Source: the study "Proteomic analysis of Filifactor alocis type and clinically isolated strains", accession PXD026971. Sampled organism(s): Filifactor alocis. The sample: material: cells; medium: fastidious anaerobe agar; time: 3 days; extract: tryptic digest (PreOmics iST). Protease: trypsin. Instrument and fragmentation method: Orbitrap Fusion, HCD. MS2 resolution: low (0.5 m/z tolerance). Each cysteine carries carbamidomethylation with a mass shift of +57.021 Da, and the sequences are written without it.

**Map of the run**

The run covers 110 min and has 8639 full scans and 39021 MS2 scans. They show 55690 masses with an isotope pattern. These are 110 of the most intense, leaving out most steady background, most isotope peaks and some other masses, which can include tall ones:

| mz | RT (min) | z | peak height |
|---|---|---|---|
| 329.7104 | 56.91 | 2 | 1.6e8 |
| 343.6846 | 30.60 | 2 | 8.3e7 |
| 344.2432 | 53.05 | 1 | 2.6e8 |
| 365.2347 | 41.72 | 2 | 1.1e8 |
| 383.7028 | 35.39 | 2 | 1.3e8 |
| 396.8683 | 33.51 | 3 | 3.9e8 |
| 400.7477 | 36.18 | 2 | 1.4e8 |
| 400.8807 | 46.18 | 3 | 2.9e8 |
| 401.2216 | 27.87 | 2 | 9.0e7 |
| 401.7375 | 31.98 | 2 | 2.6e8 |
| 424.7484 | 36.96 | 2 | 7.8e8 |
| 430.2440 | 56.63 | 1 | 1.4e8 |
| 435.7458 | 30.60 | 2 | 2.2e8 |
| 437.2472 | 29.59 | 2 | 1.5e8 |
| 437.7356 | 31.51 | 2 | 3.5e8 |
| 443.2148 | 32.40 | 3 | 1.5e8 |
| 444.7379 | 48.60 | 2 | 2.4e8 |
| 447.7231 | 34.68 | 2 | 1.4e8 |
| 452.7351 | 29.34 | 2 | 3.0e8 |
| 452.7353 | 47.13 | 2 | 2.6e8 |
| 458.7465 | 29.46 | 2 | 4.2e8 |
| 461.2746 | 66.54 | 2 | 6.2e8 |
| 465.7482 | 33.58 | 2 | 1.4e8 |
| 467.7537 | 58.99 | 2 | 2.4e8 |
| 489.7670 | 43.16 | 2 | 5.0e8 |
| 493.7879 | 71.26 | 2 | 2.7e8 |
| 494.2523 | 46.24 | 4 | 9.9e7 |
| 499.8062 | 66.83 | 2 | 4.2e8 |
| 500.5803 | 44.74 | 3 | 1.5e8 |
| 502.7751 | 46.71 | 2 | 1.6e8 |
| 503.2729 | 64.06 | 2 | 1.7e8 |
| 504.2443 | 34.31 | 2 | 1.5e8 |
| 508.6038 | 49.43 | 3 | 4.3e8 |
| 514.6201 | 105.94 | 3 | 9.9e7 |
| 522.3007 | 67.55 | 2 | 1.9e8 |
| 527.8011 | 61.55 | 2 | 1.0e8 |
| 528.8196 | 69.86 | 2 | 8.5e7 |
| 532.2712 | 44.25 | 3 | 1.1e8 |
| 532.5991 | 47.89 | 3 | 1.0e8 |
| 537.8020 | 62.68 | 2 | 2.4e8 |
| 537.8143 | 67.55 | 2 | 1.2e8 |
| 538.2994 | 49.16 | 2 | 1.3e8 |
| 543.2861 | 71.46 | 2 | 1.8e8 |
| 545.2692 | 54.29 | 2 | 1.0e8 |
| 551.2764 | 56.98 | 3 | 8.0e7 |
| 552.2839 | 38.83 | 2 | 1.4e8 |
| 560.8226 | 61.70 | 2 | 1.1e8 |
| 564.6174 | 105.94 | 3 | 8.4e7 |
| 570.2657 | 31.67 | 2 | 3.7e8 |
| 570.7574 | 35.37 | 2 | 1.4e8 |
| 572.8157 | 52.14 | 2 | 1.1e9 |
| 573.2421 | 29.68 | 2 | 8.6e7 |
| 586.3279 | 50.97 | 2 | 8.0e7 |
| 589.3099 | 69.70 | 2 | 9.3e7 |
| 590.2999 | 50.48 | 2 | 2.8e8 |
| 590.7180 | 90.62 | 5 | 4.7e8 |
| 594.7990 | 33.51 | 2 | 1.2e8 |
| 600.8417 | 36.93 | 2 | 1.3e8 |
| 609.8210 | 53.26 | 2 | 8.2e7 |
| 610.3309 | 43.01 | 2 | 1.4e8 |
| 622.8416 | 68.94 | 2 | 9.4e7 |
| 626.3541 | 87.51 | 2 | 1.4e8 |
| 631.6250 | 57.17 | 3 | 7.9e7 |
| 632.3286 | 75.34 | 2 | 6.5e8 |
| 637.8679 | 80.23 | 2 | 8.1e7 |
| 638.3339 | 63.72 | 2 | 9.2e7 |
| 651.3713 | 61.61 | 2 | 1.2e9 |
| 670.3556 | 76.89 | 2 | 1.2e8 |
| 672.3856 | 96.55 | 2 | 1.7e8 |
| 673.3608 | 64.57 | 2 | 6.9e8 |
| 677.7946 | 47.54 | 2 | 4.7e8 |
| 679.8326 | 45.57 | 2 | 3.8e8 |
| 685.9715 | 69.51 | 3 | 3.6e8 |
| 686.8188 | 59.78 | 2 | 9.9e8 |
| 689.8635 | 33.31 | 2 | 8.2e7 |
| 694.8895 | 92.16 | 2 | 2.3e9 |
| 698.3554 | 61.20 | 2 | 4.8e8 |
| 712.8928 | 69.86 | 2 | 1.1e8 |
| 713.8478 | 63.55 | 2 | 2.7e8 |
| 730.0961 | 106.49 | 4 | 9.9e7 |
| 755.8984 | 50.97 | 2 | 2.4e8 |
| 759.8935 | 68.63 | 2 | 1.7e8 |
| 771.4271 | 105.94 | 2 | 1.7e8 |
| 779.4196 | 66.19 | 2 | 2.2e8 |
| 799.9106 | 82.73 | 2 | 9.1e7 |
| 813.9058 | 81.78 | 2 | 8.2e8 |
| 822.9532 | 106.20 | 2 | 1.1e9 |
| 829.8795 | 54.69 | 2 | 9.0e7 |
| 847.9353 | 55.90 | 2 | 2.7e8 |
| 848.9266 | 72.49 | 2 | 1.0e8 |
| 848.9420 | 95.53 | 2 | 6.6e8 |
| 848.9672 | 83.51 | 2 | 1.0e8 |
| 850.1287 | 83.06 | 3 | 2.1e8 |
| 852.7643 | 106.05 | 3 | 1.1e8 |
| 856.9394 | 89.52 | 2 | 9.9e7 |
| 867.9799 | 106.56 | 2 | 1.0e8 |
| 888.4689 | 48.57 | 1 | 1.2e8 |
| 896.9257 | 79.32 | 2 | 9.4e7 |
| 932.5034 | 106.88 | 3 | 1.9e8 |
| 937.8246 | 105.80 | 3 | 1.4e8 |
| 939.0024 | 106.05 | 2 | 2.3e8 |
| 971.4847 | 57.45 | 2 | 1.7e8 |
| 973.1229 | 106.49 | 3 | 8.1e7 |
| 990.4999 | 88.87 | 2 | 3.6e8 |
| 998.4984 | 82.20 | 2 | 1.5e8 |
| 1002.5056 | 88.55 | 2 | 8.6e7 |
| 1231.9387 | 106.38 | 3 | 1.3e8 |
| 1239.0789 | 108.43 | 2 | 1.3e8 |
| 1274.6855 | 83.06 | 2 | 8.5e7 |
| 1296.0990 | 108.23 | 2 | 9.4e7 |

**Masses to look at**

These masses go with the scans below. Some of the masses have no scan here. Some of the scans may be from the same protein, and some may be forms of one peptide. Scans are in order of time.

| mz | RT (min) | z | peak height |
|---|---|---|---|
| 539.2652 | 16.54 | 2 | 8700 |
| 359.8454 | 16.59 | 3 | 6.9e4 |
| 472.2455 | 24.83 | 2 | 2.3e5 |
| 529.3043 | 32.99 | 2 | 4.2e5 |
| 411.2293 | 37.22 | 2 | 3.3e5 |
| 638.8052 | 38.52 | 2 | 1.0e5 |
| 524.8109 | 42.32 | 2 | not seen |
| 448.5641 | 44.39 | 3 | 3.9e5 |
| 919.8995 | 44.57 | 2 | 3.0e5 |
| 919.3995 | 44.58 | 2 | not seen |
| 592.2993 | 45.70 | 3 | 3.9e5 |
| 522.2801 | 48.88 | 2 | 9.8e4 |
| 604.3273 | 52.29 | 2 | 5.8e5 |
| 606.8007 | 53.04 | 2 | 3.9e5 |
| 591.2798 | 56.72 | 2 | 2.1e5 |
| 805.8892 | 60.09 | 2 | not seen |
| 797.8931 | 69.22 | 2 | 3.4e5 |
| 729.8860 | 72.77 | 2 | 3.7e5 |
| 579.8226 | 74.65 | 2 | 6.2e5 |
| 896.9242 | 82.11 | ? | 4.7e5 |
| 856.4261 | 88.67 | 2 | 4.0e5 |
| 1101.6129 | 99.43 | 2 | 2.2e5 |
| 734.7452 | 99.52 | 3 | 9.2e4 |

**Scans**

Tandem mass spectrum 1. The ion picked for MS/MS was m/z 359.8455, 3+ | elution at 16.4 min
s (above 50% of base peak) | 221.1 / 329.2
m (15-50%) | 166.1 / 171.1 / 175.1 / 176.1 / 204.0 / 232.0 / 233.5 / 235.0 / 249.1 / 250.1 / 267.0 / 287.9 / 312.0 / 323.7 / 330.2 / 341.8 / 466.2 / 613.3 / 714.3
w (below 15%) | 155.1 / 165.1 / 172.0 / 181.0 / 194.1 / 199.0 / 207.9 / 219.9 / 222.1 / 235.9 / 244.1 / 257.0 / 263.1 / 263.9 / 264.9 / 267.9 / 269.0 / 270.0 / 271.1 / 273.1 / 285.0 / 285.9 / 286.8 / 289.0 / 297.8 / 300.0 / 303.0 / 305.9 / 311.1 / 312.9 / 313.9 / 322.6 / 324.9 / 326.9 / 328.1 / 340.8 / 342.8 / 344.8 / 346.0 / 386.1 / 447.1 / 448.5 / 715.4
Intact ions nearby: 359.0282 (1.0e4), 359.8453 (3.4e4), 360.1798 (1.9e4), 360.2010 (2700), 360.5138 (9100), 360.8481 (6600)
Ion assignments:
329.2	y3+
613.3	y5+
249.1	b2-H2O+
267.0	b2+
175.1	y1+
714.3	y6+
466.2	y4+
232.0	y2+
715.4	y6+ M+1
Candidate sequences:
  EHPTFHPGR (0.99)

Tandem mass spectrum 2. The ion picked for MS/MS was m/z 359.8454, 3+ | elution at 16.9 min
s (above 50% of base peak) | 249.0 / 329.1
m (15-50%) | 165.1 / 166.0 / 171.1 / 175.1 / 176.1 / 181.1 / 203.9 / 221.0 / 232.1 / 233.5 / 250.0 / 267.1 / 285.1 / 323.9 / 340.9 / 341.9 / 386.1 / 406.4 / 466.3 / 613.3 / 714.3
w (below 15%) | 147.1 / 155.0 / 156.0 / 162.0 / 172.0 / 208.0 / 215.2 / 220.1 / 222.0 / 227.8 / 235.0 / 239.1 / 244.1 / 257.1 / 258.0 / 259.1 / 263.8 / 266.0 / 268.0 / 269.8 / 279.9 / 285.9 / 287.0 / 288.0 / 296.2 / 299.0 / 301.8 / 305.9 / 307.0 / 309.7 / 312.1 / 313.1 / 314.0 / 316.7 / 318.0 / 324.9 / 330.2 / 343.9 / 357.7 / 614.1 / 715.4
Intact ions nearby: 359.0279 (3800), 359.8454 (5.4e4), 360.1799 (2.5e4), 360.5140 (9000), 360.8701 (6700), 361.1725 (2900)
The same precursor as scan 1 and at about the same time. Recurring here: that scan's b2+, y1+, y2+, y3+, y5+ and y6+.
Ion assignments:
329.1	y3+
249.0	b2-H2O+
175.1	y1+
714.3	y6+
613.3	y5+
267.1	b2+
232.1	y2+
406.4	y7++
312.1	y3-NH3+
614.1	y5+ M+1
239.1	a2+ or y6+++
715.4	y6+ M+1
357.7	y6++
Candidate sequences:
  EHPTFHPGR (0.99)

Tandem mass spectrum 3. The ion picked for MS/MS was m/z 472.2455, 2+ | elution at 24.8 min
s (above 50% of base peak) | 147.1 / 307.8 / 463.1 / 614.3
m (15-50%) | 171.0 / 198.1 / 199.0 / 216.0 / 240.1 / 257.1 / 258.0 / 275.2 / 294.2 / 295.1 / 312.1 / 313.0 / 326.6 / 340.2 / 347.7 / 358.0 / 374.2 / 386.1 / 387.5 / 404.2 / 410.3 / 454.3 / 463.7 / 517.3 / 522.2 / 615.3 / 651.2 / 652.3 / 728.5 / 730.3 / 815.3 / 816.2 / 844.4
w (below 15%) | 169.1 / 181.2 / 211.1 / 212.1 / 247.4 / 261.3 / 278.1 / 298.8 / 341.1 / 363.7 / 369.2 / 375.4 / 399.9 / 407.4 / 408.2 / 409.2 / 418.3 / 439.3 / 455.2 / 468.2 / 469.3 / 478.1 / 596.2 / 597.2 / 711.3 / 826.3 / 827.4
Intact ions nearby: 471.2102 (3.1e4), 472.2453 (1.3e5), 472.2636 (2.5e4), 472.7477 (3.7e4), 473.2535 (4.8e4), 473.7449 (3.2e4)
Ion assignments:
614.3	y5+
463.1	prec-H2O++
307.8	y5++
147.1	y1+
275.2	y2+
257.1	y2-H2O+
815.3	y7+
312.1	b3-H2O+
728.5	y6+
517.3	y4+
651.2	b6-H2O+
216.0	b2+
522.2	b5-H2O+
615.3	y5+ M+1
816.2	y7+ M+1
198.1	b2-H2O+
404.2	y3+
409.2	b4-H2O+
408.2	y7++
Candidate sequences:
  QSNPLEQK (0.99)

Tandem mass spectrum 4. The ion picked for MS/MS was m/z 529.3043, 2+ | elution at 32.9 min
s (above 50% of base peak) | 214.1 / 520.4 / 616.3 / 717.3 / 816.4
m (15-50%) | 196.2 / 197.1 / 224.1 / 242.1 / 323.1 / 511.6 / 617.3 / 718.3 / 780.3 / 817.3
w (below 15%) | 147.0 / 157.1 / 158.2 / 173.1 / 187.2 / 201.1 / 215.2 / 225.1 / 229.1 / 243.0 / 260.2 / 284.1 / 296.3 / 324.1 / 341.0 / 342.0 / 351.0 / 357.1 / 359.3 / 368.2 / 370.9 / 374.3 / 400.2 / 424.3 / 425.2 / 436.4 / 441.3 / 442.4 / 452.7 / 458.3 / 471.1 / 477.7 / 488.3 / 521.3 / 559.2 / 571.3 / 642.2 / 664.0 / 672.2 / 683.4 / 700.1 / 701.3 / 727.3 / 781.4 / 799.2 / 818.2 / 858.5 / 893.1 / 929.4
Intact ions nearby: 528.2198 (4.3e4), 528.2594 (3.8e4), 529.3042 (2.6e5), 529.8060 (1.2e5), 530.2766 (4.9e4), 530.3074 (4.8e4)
Ion assignments:
816.4	y8+
717.3	y7+
520.4	prec-H2O++
616.3	y6+
214.1	a2+
817.3	y8+ M+1
718.3	y7+ M+1
242.1	b2+
323.1	b3-H2O+
224.1	b2-H2O+
780.3	b8-H2O+
617.3	y6+ M+1
359.3	y7++
147.0	y1+
425.2	b4-NH3+
559.2	y5+
488.3	y4+
424.3	b4-H2O+
260.2	y2+
929.4	y9+
357.1	y3-NH3+
Candidate sequences:
  QIVTGANNIK (0.99)

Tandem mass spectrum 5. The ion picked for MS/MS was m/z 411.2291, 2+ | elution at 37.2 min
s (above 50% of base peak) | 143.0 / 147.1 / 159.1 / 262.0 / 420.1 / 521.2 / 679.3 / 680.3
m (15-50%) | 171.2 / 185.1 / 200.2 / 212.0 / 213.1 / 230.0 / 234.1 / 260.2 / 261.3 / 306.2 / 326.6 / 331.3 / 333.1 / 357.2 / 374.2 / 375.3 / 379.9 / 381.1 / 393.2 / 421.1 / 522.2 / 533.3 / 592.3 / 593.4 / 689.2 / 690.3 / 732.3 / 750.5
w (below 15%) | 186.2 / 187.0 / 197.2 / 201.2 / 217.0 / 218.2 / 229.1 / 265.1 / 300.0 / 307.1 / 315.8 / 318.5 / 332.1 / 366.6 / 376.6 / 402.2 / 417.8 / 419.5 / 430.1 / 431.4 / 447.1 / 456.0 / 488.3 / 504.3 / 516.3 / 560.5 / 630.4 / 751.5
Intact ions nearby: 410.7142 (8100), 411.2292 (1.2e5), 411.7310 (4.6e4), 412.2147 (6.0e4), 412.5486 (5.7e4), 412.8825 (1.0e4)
Ion assignments:
679.3	y6+
521.2	y4+
143.0	b2+
147.1	y1+
680.3	y6+ M+1
592.3	y5+
374.2	y3+
260.2	y2+
750.5	y7+
593.4	y5+ M+1
212.0	b3-H2O+
732.3	y7-H2O+
230.0	b3+
751.5	y7+ M+1
402.2	prec-H2O++
430.1	b5-H2O+
Candidate sequences:
  AASAFNIK (0.99)

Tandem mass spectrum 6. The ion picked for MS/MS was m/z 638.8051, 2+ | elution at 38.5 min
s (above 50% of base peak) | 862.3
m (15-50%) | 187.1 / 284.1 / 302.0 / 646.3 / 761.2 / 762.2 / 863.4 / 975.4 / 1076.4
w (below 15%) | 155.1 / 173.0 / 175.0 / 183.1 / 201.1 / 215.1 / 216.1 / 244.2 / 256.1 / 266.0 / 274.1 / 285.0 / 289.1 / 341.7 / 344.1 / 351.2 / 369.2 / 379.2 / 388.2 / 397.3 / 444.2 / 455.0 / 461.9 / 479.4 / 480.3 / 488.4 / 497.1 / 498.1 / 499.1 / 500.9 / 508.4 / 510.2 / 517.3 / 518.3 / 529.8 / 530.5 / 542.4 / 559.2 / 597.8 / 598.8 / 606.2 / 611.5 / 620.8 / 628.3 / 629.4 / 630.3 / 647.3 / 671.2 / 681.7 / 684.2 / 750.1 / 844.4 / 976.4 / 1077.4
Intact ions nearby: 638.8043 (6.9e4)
Ion assignments:
862.3	y7+
761.2	y6+
975.4	y8+
863.4	y7+ M+1
1076.4	y9+
284.1	b3-H2O+
646.3	y5+
762.2	y6+ M+1
302.0	b3+
529.8	y9-H2O++
517.3	y4+
388.2	y3+
397.3	b4-H2O+
976.4	y8+ M+1
201.1	b2+
173.0	a2+
1077.4	y9+ M+1
289.1	y2+
183.1	b2-H2O+
498.1	b5-H2O+
844.4	y7-H2O+
175.0	y1+
628.3	y5-H2O+
274.1	a3+
518.3	y4+ M+1
647.3	y5+ M+1
Candidate sequences:
  EATLTDEEVNR (0.99)

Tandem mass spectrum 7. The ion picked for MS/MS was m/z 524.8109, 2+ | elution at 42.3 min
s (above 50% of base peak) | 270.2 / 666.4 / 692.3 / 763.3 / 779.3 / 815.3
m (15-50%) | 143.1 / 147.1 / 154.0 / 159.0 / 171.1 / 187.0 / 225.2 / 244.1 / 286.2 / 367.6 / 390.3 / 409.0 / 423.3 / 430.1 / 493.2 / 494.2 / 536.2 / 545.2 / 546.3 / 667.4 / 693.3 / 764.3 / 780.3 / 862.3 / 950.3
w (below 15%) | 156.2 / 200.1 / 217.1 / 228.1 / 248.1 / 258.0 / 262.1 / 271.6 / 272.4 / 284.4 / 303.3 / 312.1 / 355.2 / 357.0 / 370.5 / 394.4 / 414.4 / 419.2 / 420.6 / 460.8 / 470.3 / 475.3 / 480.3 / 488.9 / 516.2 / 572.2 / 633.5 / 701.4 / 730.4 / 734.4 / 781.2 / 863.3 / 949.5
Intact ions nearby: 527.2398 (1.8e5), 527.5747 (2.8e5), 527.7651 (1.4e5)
Ion assignments:
666.4	y6+
779.3	y7+
270.2	b3+
667.4	y6+ M+1
780.3	y7+ M+1
147.1	y1+
244.1	y2+
390.3	y7++
475.3	y9++
480.3	y4+
949.5	y9+
Candidate sequences:
  VGILGEVHPK (0.60)

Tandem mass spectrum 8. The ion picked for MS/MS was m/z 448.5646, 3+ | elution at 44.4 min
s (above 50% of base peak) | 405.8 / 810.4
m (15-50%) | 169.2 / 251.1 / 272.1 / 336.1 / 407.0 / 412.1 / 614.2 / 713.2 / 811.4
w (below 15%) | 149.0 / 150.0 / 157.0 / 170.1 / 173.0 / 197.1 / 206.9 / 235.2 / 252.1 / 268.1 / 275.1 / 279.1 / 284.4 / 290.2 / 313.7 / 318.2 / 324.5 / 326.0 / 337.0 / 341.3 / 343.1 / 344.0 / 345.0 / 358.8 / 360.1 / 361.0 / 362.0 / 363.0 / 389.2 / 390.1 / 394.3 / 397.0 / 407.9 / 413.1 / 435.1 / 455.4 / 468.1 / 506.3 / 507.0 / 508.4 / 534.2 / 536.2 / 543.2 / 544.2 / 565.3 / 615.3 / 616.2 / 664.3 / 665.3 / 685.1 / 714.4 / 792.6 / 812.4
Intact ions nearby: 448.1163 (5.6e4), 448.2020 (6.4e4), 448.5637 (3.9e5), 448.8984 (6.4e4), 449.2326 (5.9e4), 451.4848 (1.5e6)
Ion assignments:
810.4	y8+
405.8	y8++
811.4	y8+ M+1
614.2	y6+
272.1	b3+
412.1	y4+
713.2	y7+
615.3	y6+ M+1
543.2	y5+
435.1	b4+
534.2	b5+
157.0	b2+
275.1	y3+
714.4	y7+ M+1
455.4	y9++
Candidate sequences:
  VGDYVPVAMHGAK (0.99)

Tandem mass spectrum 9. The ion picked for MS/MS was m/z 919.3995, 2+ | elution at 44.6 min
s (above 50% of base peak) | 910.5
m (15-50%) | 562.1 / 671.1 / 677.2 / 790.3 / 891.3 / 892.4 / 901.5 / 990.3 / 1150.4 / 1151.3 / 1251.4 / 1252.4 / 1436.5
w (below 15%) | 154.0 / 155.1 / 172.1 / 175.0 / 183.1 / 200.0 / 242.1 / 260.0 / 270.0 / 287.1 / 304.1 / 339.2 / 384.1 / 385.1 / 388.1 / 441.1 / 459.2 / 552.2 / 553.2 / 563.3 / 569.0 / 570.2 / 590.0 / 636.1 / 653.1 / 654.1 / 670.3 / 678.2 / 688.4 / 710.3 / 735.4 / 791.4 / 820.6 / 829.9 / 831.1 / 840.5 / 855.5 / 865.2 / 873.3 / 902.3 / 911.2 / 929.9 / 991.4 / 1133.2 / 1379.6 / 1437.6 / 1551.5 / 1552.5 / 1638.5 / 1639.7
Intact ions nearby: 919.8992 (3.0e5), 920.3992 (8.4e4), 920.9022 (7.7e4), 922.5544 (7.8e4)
Ion assignments:
910.5	prec-H2O++
891.3	y7+
1251.4	y10+
892.4	y7+ M+1
1252.4	y10+ M+1
790.3	y6+
677.2	y5+
562.1	y4+
1436.5	y12+
911.2	prec-NH3++
304.1	y2+
200.0	b2+
384.1	b4-H2O+
1638.5	y14+
791.4	y6+ M+1
1437.6	y12+ M+1
175.0	y1+
678.2	y5+ M+1
459.2	b5+
855.5	y15++
172.1	a2+
563.3	y4+ M+1
1379.6	y11+
270.0	b3-NH3+
441.1	b5-H2O+
570.2	b6-NH3+
873.3	y7-H2O+
1551.5	y13+
183.1	b2-NH3+
569.0	b6-H2O+
Candidate sequences:
  QASDGQSCITLDEEER (0.99)

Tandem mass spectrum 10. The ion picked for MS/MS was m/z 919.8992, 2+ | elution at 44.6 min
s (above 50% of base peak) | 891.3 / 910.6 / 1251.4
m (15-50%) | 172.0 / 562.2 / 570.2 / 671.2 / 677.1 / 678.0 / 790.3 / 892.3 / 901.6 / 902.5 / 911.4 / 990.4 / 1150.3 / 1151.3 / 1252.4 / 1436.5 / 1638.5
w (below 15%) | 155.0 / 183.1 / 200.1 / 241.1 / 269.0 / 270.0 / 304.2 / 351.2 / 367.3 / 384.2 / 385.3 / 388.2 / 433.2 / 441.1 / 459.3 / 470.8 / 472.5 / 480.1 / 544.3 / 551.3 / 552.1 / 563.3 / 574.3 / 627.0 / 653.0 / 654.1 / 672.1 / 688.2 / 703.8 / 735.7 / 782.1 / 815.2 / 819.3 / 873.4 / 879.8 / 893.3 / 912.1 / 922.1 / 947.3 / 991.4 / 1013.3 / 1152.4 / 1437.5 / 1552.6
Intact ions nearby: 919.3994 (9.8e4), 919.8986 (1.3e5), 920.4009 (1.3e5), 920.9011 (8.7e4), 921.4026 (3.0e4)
Ion assignments:
910.6	prec-H2O++
891.3	y7+
1251.4	y10+
892.3	y7+ M+1
677.1	y5+
1252.4	y10+ M+1
790.3	y6+
562.2	y4+
1436.5	y12+
172.0	a2+
570.2	b6-NH3+
678.0	y5+ M+1
1638.5	y14+
1437.5	y12+ M+1
384.2	b4-H2O+
200.1	b2+
304.2	y2+
441.1	b5-H2O+
433.2	y3+
563.3	y4+ M+1
270.0	b3-NH3+
459.3	b5+
947.3	b9+
269.0	b3-H2O+
873.4	y7-H2O+
183.1	b2-NH3+
Candidate sequences:
  QASDGQSCITLDEEER picked at isotope +1 (0.99)

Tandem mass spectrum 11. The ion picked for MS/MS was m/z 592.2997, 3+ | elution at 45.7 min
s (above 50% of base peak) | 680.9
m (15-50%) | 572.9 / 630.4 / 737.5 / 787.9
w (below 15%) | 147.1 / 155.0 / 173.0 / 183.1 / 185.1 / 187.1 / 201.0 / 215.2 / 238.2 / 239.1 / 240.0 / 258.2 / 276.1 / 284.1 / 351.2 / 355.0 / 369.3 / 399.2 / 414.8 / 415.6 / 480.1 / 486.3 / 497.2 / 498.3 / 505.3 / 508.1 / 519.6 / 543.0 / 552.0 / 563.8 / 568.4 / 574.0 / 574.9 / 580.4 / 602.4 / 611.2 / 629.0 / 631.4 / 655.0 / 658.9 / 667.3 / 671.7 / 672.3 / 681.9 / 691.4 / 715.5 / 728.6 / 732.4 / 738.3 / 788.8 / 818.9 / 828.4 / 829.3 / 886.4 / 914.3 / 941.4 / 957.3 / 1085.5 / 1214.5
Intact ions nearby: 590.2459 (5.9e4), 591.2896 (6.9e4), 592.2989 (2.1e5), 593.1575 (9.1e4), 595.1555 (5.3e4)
Ion assignments:
680.9	y11++
630.4	y10++
737.5	y12++
787.9	y13++
572.9	y9++
173.0	a2+
728.6	y12-H2O++ or y12-NH3++
284.1	b3-H2O+
147.1	y1+
183.1	b2-H2O+
258.2	y2-H2O+
886.4	y7+
498.3	b5-H2O+
201.0	b2+
276.1	y2+
Candidate sequences:
  EATLTDEEVNRIQEK (0.99)

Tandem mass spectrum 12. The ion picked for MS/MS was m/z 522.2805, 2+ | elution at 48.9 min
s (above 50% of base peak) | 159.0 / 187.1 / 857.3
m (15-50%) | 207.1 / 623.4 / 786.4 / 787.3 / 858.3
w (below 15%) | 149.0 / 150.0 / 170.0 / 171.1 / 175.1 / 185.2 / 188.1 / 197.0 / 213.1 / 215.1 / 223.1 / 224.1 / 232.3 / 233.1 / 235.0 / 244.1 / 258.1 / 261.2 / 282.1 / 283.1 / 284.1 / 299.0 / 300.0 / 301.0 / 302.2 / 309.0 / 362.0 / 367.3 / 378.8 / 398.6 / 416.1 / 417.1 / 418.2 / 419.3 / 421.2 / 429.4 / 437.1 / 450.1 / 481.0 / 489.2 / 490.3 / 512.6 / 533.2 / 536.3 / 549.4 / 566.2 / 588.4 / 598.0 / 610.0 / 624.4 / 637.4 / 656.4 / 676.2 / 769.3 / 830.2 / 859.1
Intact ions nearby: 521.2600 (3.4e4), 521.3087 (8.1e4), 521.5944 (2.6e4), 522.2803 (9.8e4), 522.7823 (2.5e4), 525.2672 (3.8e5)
Ion assignments:
159.0	a2+
857.3	y7+
187.1	b2+
623.4	y5+
786.4	y6+
858.3	y7+ M+1
787.3	y6+ M+1
624.4	y5+ M+1
536.3	y4+
258.1	b3+
490.3	b5-H2O+
175.1	y1+
421.2	b4+
Candidate sequences:
  SVAYSVVYR (0.99)

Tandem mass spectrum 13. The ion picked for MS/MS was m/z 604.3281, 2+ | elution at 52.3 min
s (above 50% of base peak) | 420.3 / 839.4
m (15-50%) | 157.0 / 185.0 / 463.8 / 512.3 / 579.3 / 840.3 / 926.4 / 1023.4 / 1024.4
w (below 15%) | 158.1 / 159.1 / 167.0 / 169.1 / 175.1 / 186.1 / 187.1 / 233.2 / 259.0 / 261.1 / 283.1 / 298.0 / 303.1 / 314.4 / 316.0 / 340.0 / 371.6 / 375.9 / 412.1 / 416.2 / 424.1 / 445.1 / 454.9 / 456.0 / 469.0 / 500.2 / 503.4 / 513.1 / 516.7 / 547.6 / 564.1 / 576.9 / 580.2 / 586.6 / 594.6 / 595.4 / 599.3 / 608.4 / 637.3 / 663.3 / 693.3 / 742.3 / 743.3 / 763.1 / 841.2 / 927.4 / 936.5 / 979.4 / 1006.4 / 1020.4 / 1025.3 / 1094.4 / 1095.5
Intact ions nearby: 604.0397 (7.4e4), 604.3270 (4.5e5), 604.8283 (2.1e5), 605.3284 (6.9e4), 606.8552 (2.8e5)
Ion assignments:
420.3	y6++
839.4	y6+
185.0	b2+
157.0	a2+ or y1-H2O+
840.3	y6+ M+1
1023.4	y8+
512.3	y8++
1024.4	y8+ M+1
926.4	y7+
579.3	y4+
463.8	y7++
742.3	y5+
927.4	y7+ M+1
416.2	y3+
743.3	y5+ M+1
580.2	y4+ M+1
1094.4	y9+
595.4	prec-H2O++
175.1	y1+
167.0	b2-H2O+
303.1	y2+
1006.4	y8-NH3+
Candidate sequences:
  IAPSPYYIQR (0.99)

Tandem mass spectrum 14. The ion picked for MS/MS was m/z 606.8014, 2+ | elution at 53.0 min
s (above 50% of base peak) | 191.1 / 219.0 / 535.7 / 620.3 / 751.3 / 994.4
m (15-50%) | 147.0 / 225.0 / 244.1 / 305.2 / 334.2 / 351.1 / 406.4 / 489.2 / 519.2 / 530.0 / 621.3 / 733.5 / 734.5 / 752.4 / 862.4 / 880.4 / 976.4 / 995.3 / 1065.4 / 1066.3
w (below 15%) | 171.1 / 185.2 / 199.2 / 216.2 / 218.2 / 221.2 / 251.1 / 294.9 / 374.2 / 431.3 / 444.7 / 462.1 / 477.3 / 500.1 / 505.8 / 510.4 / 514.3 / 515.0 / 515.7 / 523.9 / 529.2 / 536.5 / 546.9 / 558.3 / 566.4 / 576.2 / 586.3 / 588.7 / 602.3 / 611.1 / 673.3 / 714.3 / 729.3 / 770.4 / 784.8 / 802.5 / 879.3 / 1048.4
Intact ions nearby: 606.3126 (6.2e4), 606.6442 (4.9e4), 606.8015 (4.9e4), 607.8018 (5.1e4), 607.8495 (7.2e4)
Ion assignments:
994.4	y9+
191.1	a2+
751.3	y7+
219.0	b2+
620.3	y6+
995.3	y9+ M+1
1065.4	y10+
519.2	y5+
752.4	y7+ M+1
147.0	y1+
621.3	y6+ M+1
334.2	b3+
305.2	y3+
862.4	y8-NH3+
880.4	a8+
976.4	y9-H2O+
576.2	b5-NH3+
879.3	y8+
1048.4	b10-H2O+ or y10-NH3+
462.1	b4+
602.3	y6-H2O+
Candidate sequences:
  FADQMTLTGTK (0.99)

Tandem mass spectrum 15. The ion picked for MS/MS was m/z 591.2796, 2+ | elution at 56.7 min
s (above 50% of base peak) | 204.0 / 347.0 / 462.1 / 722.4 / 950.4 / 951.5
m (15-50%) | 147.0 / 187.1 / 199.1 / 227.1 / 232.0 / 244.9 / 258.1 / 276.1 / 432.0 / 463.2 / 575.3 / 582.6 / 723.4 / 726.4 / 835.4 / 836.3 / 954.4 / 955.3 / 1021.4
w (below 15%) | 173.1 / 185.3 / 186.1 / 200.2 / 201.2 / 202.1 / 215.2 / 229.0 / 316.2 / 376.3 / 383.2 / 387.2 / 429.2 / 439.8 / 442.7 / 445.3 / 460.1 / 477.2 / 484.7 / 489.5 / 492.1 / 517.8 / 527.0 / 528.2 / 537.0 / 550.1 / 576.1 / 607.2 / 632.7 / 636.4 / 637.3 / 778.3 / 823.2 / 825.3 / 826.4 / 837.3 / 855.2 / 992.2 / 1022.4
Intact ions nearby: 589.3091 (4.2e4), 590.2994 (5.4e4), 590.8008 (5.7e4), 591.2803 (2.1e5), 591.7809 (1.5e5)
Ion assignments:
950.4	y8+
347.0	b3+
722.4	y6+
204.0	a2+
951.5	y8+ M+1
462.1	y4+
575.3	y5+
232.0	b2+
835.4	y7+
147.0	y1+
276.1	y2+
432.0	a4+
723.4	y6+ M+1
463.2	y4+ M+1
1021.4	y9+
1022.4	y9+ M+1
576.1	y5+ M+1
460.1	b4+
607.2	b5+
Candidate sequences:
  CADIFIGEEK (0.99)

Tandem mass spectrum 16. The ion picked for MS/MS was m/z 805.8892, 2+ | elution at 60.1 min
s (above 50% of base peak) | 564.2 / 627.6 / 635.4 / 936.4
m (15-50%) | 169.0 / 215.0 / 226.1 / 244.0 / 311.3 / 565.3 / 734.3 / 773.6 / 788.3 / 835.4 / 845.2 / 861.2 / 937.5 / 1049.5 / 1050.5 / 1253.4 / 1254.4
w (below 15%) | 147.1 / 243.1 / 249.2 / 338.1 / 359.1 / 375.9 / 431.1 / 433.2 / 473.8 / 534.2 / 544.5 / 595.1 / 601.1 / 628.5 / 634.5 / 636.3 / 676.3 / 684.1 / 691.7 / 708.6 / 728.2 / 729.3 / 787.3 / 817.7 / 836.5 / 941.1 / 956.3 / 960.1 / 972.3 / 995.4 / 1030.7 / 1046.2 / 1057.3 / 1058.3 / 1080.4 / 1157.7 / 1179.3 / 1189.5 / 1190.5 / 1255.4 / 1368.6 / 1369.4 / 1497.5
Ion assignments:
936.4	y8+
564.2	y4+
635.4	y5+
1049.5	y9+
835.4	y7+
937.5	y8+ M+1
565.3	y4+ M+1
1050.5	y9+ M+1
734.3	y6+
243.1	b2+
534.2	a5+
338.1	y2+
636.3	y5+ M+1
1368.6	y12+
1497.5	y13+
836.5	y7+ M+1
Candidate sequences:
  IEGDM[Oxidation]ITTVAPEYR (0.99)

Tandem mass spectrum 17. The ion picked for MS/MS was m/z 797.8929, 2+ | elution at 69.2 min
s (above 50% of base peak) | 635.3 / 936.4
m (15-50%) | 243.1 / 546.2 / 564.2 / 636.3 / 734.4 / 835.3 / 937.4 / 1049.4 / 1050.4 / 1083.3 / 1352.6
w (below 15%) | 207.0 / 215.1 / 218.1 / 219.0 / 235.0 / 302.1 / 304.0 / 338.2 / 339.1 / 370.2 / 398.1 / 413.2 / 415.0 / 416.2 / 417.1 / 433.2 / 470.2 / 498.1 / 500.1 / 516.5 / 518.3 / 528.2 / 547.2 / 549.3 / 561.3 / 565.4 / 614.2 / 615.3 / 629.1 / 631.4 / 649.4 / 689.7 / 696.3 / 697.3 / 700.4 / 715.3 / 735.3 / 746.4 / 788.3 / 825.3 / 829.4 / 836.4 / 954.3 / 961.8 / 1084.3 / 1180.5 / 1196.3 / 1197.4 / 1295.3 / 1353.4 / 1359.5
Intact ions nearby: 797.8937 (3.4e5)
Against scan 16, this peptide measures about 15.99 Da lighter. Shared peaks include scan 16's b2+, y2+, y4+, y5+, y6+, y7+, y8+ and y9+. Shifted by that mass: scan 16's y12+ to 1352.6.
Ion assignments:
936.4	y8+
635.3	y5+
937.4	y8+ M+1
1049.4	y9+
564.2	y4+
835.3	y7+
243.1	b2+
734.4	y6+
1352.6	y12+
546.2	b5+
1050.4	y9+ M+1
636.3	y5+ M+1
215.1	a2+
1180.5	y10+
528.2	b5-H2O+
415.0	b4+
836.4	y7+ M+1
398.1	b4-NH3+
338.2	y2+
735.3	y6+ M+1
565.4	y4+ M+1
631.4	a6+
Candidate sequences:
  IEGDMITTVAPEYR (0.99)

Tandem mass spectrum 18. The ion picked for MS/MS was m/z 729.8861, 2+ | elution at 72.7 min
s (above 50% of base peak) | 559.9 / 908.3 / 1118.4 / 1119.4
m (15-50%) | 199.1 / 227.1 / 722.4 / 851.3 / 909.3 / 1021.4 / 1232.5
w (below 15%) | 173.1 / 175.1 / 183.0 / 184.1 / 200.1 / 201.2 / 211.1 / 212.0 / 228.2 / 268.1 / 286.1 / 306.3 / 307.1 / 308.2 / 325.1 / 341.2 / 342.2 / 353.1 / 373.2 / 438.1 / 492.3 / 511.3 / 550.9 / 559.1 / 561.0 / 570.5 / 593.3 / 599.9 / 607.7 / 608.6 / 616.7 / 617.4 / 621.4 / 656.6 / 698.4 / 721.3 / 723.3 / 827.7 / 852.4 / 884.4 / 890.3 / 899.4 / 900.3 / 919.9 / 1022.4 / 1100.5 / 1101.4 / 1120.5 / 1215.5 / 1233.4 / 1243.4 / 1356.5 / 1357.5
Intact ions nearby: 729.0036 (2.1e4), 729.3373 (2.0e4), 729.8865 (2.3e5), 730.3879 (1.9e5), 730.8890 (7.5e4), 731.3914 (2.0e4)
Ion assignments:
1118.4	y10+
908.3	y8+
559.9	y10++
1119.4	y10+ M+1
227.1	b2+
199.1	a2+
909.3	y8+ M+1
1021.4	y9+
1232.5	y11+
722.4	y6+
851.3	y7+
341.2	b3+
616.7	y11++
1233.4	y11+ M+1
593.3	y5+
1022.4	y9+ M+1
852.4	y7+ M+1
492.3	y4+
723.3	y6+ M+1
438.1	b4+
511.3	y9++
175.1	y1+
1215.5	y11-NH3+
1100.5	y10-H2O+
890.3	y8-H2O+
Candidate sequences:
  LLNPLGEETSVMR (0.99)

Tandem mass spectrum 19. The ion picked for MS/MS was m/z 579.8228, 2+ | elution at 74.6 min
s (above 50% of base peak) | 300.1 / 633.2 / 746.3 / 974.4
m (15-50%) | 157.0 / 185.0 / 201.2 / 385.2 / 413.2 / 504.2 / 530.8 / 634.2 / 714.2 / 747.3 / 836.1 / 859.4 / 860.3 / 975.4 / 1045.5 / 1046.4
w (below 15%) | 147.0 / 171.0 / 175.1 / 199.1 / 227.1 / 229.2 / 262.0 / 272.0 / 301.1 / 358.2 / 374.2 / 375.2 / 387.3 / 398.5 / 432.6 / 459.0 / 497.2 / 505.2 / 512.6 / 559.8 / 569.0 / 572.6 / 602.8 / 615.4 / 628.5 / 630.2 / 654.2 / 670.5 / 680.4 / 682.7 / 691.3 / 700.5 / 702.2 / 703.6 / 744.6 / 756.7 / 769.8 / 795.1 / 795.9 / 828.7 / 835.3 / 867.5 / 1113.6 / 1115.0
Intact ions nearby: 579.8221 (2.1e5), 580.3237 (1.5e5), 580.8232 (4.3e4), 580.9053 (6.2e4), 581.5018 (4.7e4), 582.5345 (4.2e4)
Ion assignments:
746.3	y6+
974.4	y8+
300.1	b3+
633.2	y5+
157.0	a2+ or y1-H2O+
185.0	b2+
975.4	y8+ M+1
747.3	y6+ M+1
1045.5	y9+
385.2	a4+
859.4	y7+
413.2	b4+
1046.4	y9+ M+1
504.2	y4+
634.2	y5+ M+1
860.3	y7+ M+1
375.2	y3+
358.2	y3-NH3+
262.0	y2+
175.1	y1+
615.4	y5-H2O+
272.0	a3+
Candidate sequences:
  IADIIEEISR (0.99)

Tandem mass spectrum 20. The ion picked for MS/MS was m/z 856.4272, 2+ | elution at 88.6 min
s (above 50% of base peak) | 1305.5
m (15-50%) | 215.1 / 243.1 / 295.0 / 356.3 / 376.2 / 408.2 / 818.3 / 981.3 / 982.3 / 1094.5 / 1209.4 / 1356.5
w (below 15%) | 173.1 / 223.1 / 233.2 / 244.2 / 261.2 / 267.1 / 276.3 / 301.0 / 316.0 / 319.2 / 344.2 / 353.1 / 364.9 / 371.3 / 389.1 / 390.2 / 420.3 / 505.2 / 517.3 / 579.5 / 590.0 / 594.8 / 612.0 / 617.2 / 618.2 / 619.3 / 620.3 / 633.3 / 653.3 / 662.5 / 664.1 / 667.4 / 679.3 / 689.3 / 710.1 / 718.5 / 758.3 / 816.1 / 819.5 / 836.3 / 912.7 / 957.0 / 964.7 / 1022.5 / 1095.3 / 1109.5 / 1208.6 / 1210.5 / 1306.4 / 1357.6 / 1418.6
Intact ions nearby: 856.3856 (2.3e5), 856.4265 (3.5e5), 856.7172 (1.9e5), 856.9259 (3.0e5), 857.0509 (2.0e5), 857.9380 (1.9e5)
Ion assignments:
1305.5	b11-H2O+
981.3	y8+
243.1	b2+
818.3	y7+
215.1	a2+
1209.4	y10+
982.3	y8+ M+1
356.3	b3+
1094.5	y9+
1356.5	y11+
618.2	b5+
389.1	y3+
517.3	y4+
689.3	y6+
1357.6	y11+ M+1
1095.3	y9+ M+1
1210.5	y10+ M+1
276.3	y2+
1418.6	b12-H2O+
Candidate sequences:
  IELFDIYEGDQIEK (0.99)

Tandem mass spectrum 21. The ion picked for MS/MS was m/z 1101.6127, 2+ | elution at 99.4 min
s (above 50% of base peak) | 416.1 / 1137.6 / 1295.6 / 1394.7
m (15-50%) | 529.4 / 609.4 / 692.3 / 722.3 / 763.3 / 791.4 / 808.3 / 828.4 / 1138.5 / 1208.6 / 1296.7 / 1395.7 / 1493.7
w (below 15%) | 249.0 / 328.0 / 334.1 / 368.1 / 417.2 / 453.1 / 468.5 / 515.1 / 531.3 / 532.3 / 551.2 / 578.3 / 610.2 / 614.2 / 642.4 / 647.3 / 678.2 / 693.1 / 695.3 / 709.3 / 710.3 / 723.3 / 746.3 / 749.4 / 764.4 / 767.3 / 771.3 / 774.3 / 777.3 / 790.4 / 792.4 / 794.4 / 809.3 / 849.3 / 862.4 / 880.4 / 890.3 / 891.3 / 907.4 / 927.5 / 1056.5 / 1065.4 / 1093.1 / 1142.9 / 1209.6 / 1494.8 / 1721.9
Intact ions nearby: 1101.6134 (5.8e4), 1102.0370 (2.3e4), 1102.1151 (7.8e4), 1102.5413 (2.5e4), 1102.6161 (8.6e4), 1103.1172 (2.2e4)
Ion assignments:
416.1	y4+
1137.6	y11+
1295.6	y13+
1394.7	y14+
1138.5	y11+ M+1
1395.7	y14+ M+1
1296.7	y13+ M+1
1208.6	y12+
828.4	y8+
529.4	y5+
791.4	b7-NH3+
808.3	b7+
692.3	b6-NH3+
1493.7	y15+
890.3	b8-NH3+
927.5	y9+
249.0	a2+
809.3	b7+ M+1
1065.4	b10+
417.2	y4+ M+1
1209.6	y12+ M+1
334.1	b3+
693.1	b6-NH3+ M+1
642.4	y6+
907.4	b8+
709.3	b6+
1494.8	y15+ M+1
578.3	b5-NH3+
1721.9	y17+
792.4	b7-NH3+ M+1
453.1	a4+
790.4	b7-H2O+
771.3	y7+
Candidate sequences:
  IYGFNNVVSAPIVGEIIPATK (0.99)

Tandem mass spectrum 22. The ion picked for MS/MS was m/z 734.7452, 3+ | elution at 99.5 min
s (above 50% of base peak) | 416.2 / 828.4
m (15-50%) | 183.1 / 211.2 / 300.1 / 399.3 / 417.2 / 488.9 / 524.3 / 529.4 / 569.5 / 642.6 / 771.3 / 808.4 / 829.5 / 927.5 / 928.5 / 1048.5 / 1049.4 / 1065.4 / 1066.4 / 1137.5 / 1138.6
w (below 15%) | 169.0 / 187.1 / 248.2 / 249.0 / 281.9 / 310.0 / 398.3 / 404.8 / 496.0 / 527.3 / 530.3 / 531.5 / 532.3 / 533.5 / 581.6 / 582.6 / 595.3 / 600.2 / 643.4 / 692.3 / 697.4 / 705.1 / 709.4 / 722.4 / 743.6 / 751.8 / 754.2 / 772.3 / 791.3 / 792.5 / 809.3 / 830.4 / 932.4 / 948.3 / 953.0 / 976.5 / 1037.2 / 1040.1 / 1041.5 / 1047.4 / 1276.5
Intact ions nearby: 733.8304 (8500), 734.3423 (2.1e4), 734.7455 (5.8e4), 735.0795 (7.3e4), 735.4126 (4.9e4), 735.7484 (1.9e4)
The same neutral mass as scan 21, in a different charge state and at about the same time. Shared peaks include scan 21's b10+, y4+, y5+, y6+, y7+, y8+, y9+ and y11+.
Ion assignments:
416.2	y4+
828.4	y8+
927.5	y9+
524.3	b10-H2O++
829.5	y8+ M+1
529.4	y5+
1065.4	b10+
928.5	y9+ M+1
1066.4	b10+ M+1
569.5	y11++
417.2	y4+ M+1
1137.5	y11+
808.4	b7+
771.3	y7+
642.6	y6+
533.5	b10++
249.0	a2+
248.2	y2+
976.5	b9-H2O+
809.3	b7+ M+1
772.3	y7+ M+1
692.3	b6-NH3+
791.3	b7-NH3+
581.6	b11++
530.3	y5+ M+1
709.4	b6+
595.3	b5+
398.3	y4-H2O+
Candidate sequences:
  IYGFNNVVSAPIVGEIIPATK (0.99)

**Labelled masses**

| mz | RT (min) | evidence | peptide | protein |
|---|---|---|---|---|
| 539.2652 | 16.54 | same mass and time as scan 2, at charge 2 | EHPTFHPGR | pheT |
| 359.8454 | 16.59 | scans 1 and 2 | EHPTFHPGR | pheT |
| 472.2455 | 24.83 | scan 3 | QSNPLEQK | pheT |
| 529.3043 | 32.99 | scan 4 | QIVTGANNIK | pheT |
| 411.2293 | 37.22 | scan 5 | AASAFNIK | pheT |
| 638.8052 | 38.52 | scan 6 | EATLTDEEVNR | pheT |
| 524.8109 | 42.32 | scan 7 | VGILGEVHPK (uncertain) | pheT, if the peptide is right |
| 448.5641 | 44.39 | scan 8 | VGDYVPVAMHGAK | pheT |
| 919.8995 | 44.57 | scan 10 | QASDGQSCITLDEEER picked at isotope +1 | pheT |
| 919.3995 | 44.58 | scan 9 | QASDGQSCITLDEEER | pheT |
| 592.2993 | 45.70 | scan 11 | EATLTDEEVNRIQEK | pheT |
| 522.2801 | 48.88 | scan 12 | SVAYSVVYR | pheT |
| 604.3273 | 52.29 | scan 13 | IAPSPYYIQR | pheT |
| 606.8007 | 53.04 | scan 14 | FADQMTLTGTK | pheT |
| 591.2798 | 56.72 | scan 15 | CADIFIGEEK | pheT |
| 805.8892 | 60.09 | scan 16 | IEGDM[Oxidation]ITTVAPEYR | pheT |
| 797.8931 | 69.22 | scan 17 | IEGDMITTVAPEYR | pheT |
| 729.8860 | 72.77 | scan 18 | LLNPLGEETSVMR | pheT |
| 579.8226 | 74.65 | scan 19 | IADIIEEISR | pheT |
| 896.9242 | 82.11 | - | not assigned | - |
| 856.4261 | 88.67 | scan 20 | IELFDIYEGDQIEK | pheT |
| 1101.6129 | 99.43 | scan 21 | IYGFNNVVSAPIVGEIIPATK | pheT |
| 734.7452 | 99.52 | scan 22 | IYGFNNVVSAPIVGEIIPATK | pheT |

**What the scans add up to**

- Scans 1, 2, 3, 4, 5, 6, 8, 9, 10, 11, 12, 13, 14, 15, 16, 17, 18, 19, 20, 21 and 22: 17 peptides of Phenylalanine--tRNA ligase beta subunit (pheT, D6GSI8). These scans cover residues 21-31, 75-97, 231-240, 285-300, 443-456, 462-492, 541-553, 588-595, 634-652, 663-670, 734-747, 751-759 and 762-776 of its 790 residues. Scan 7 may belong here too.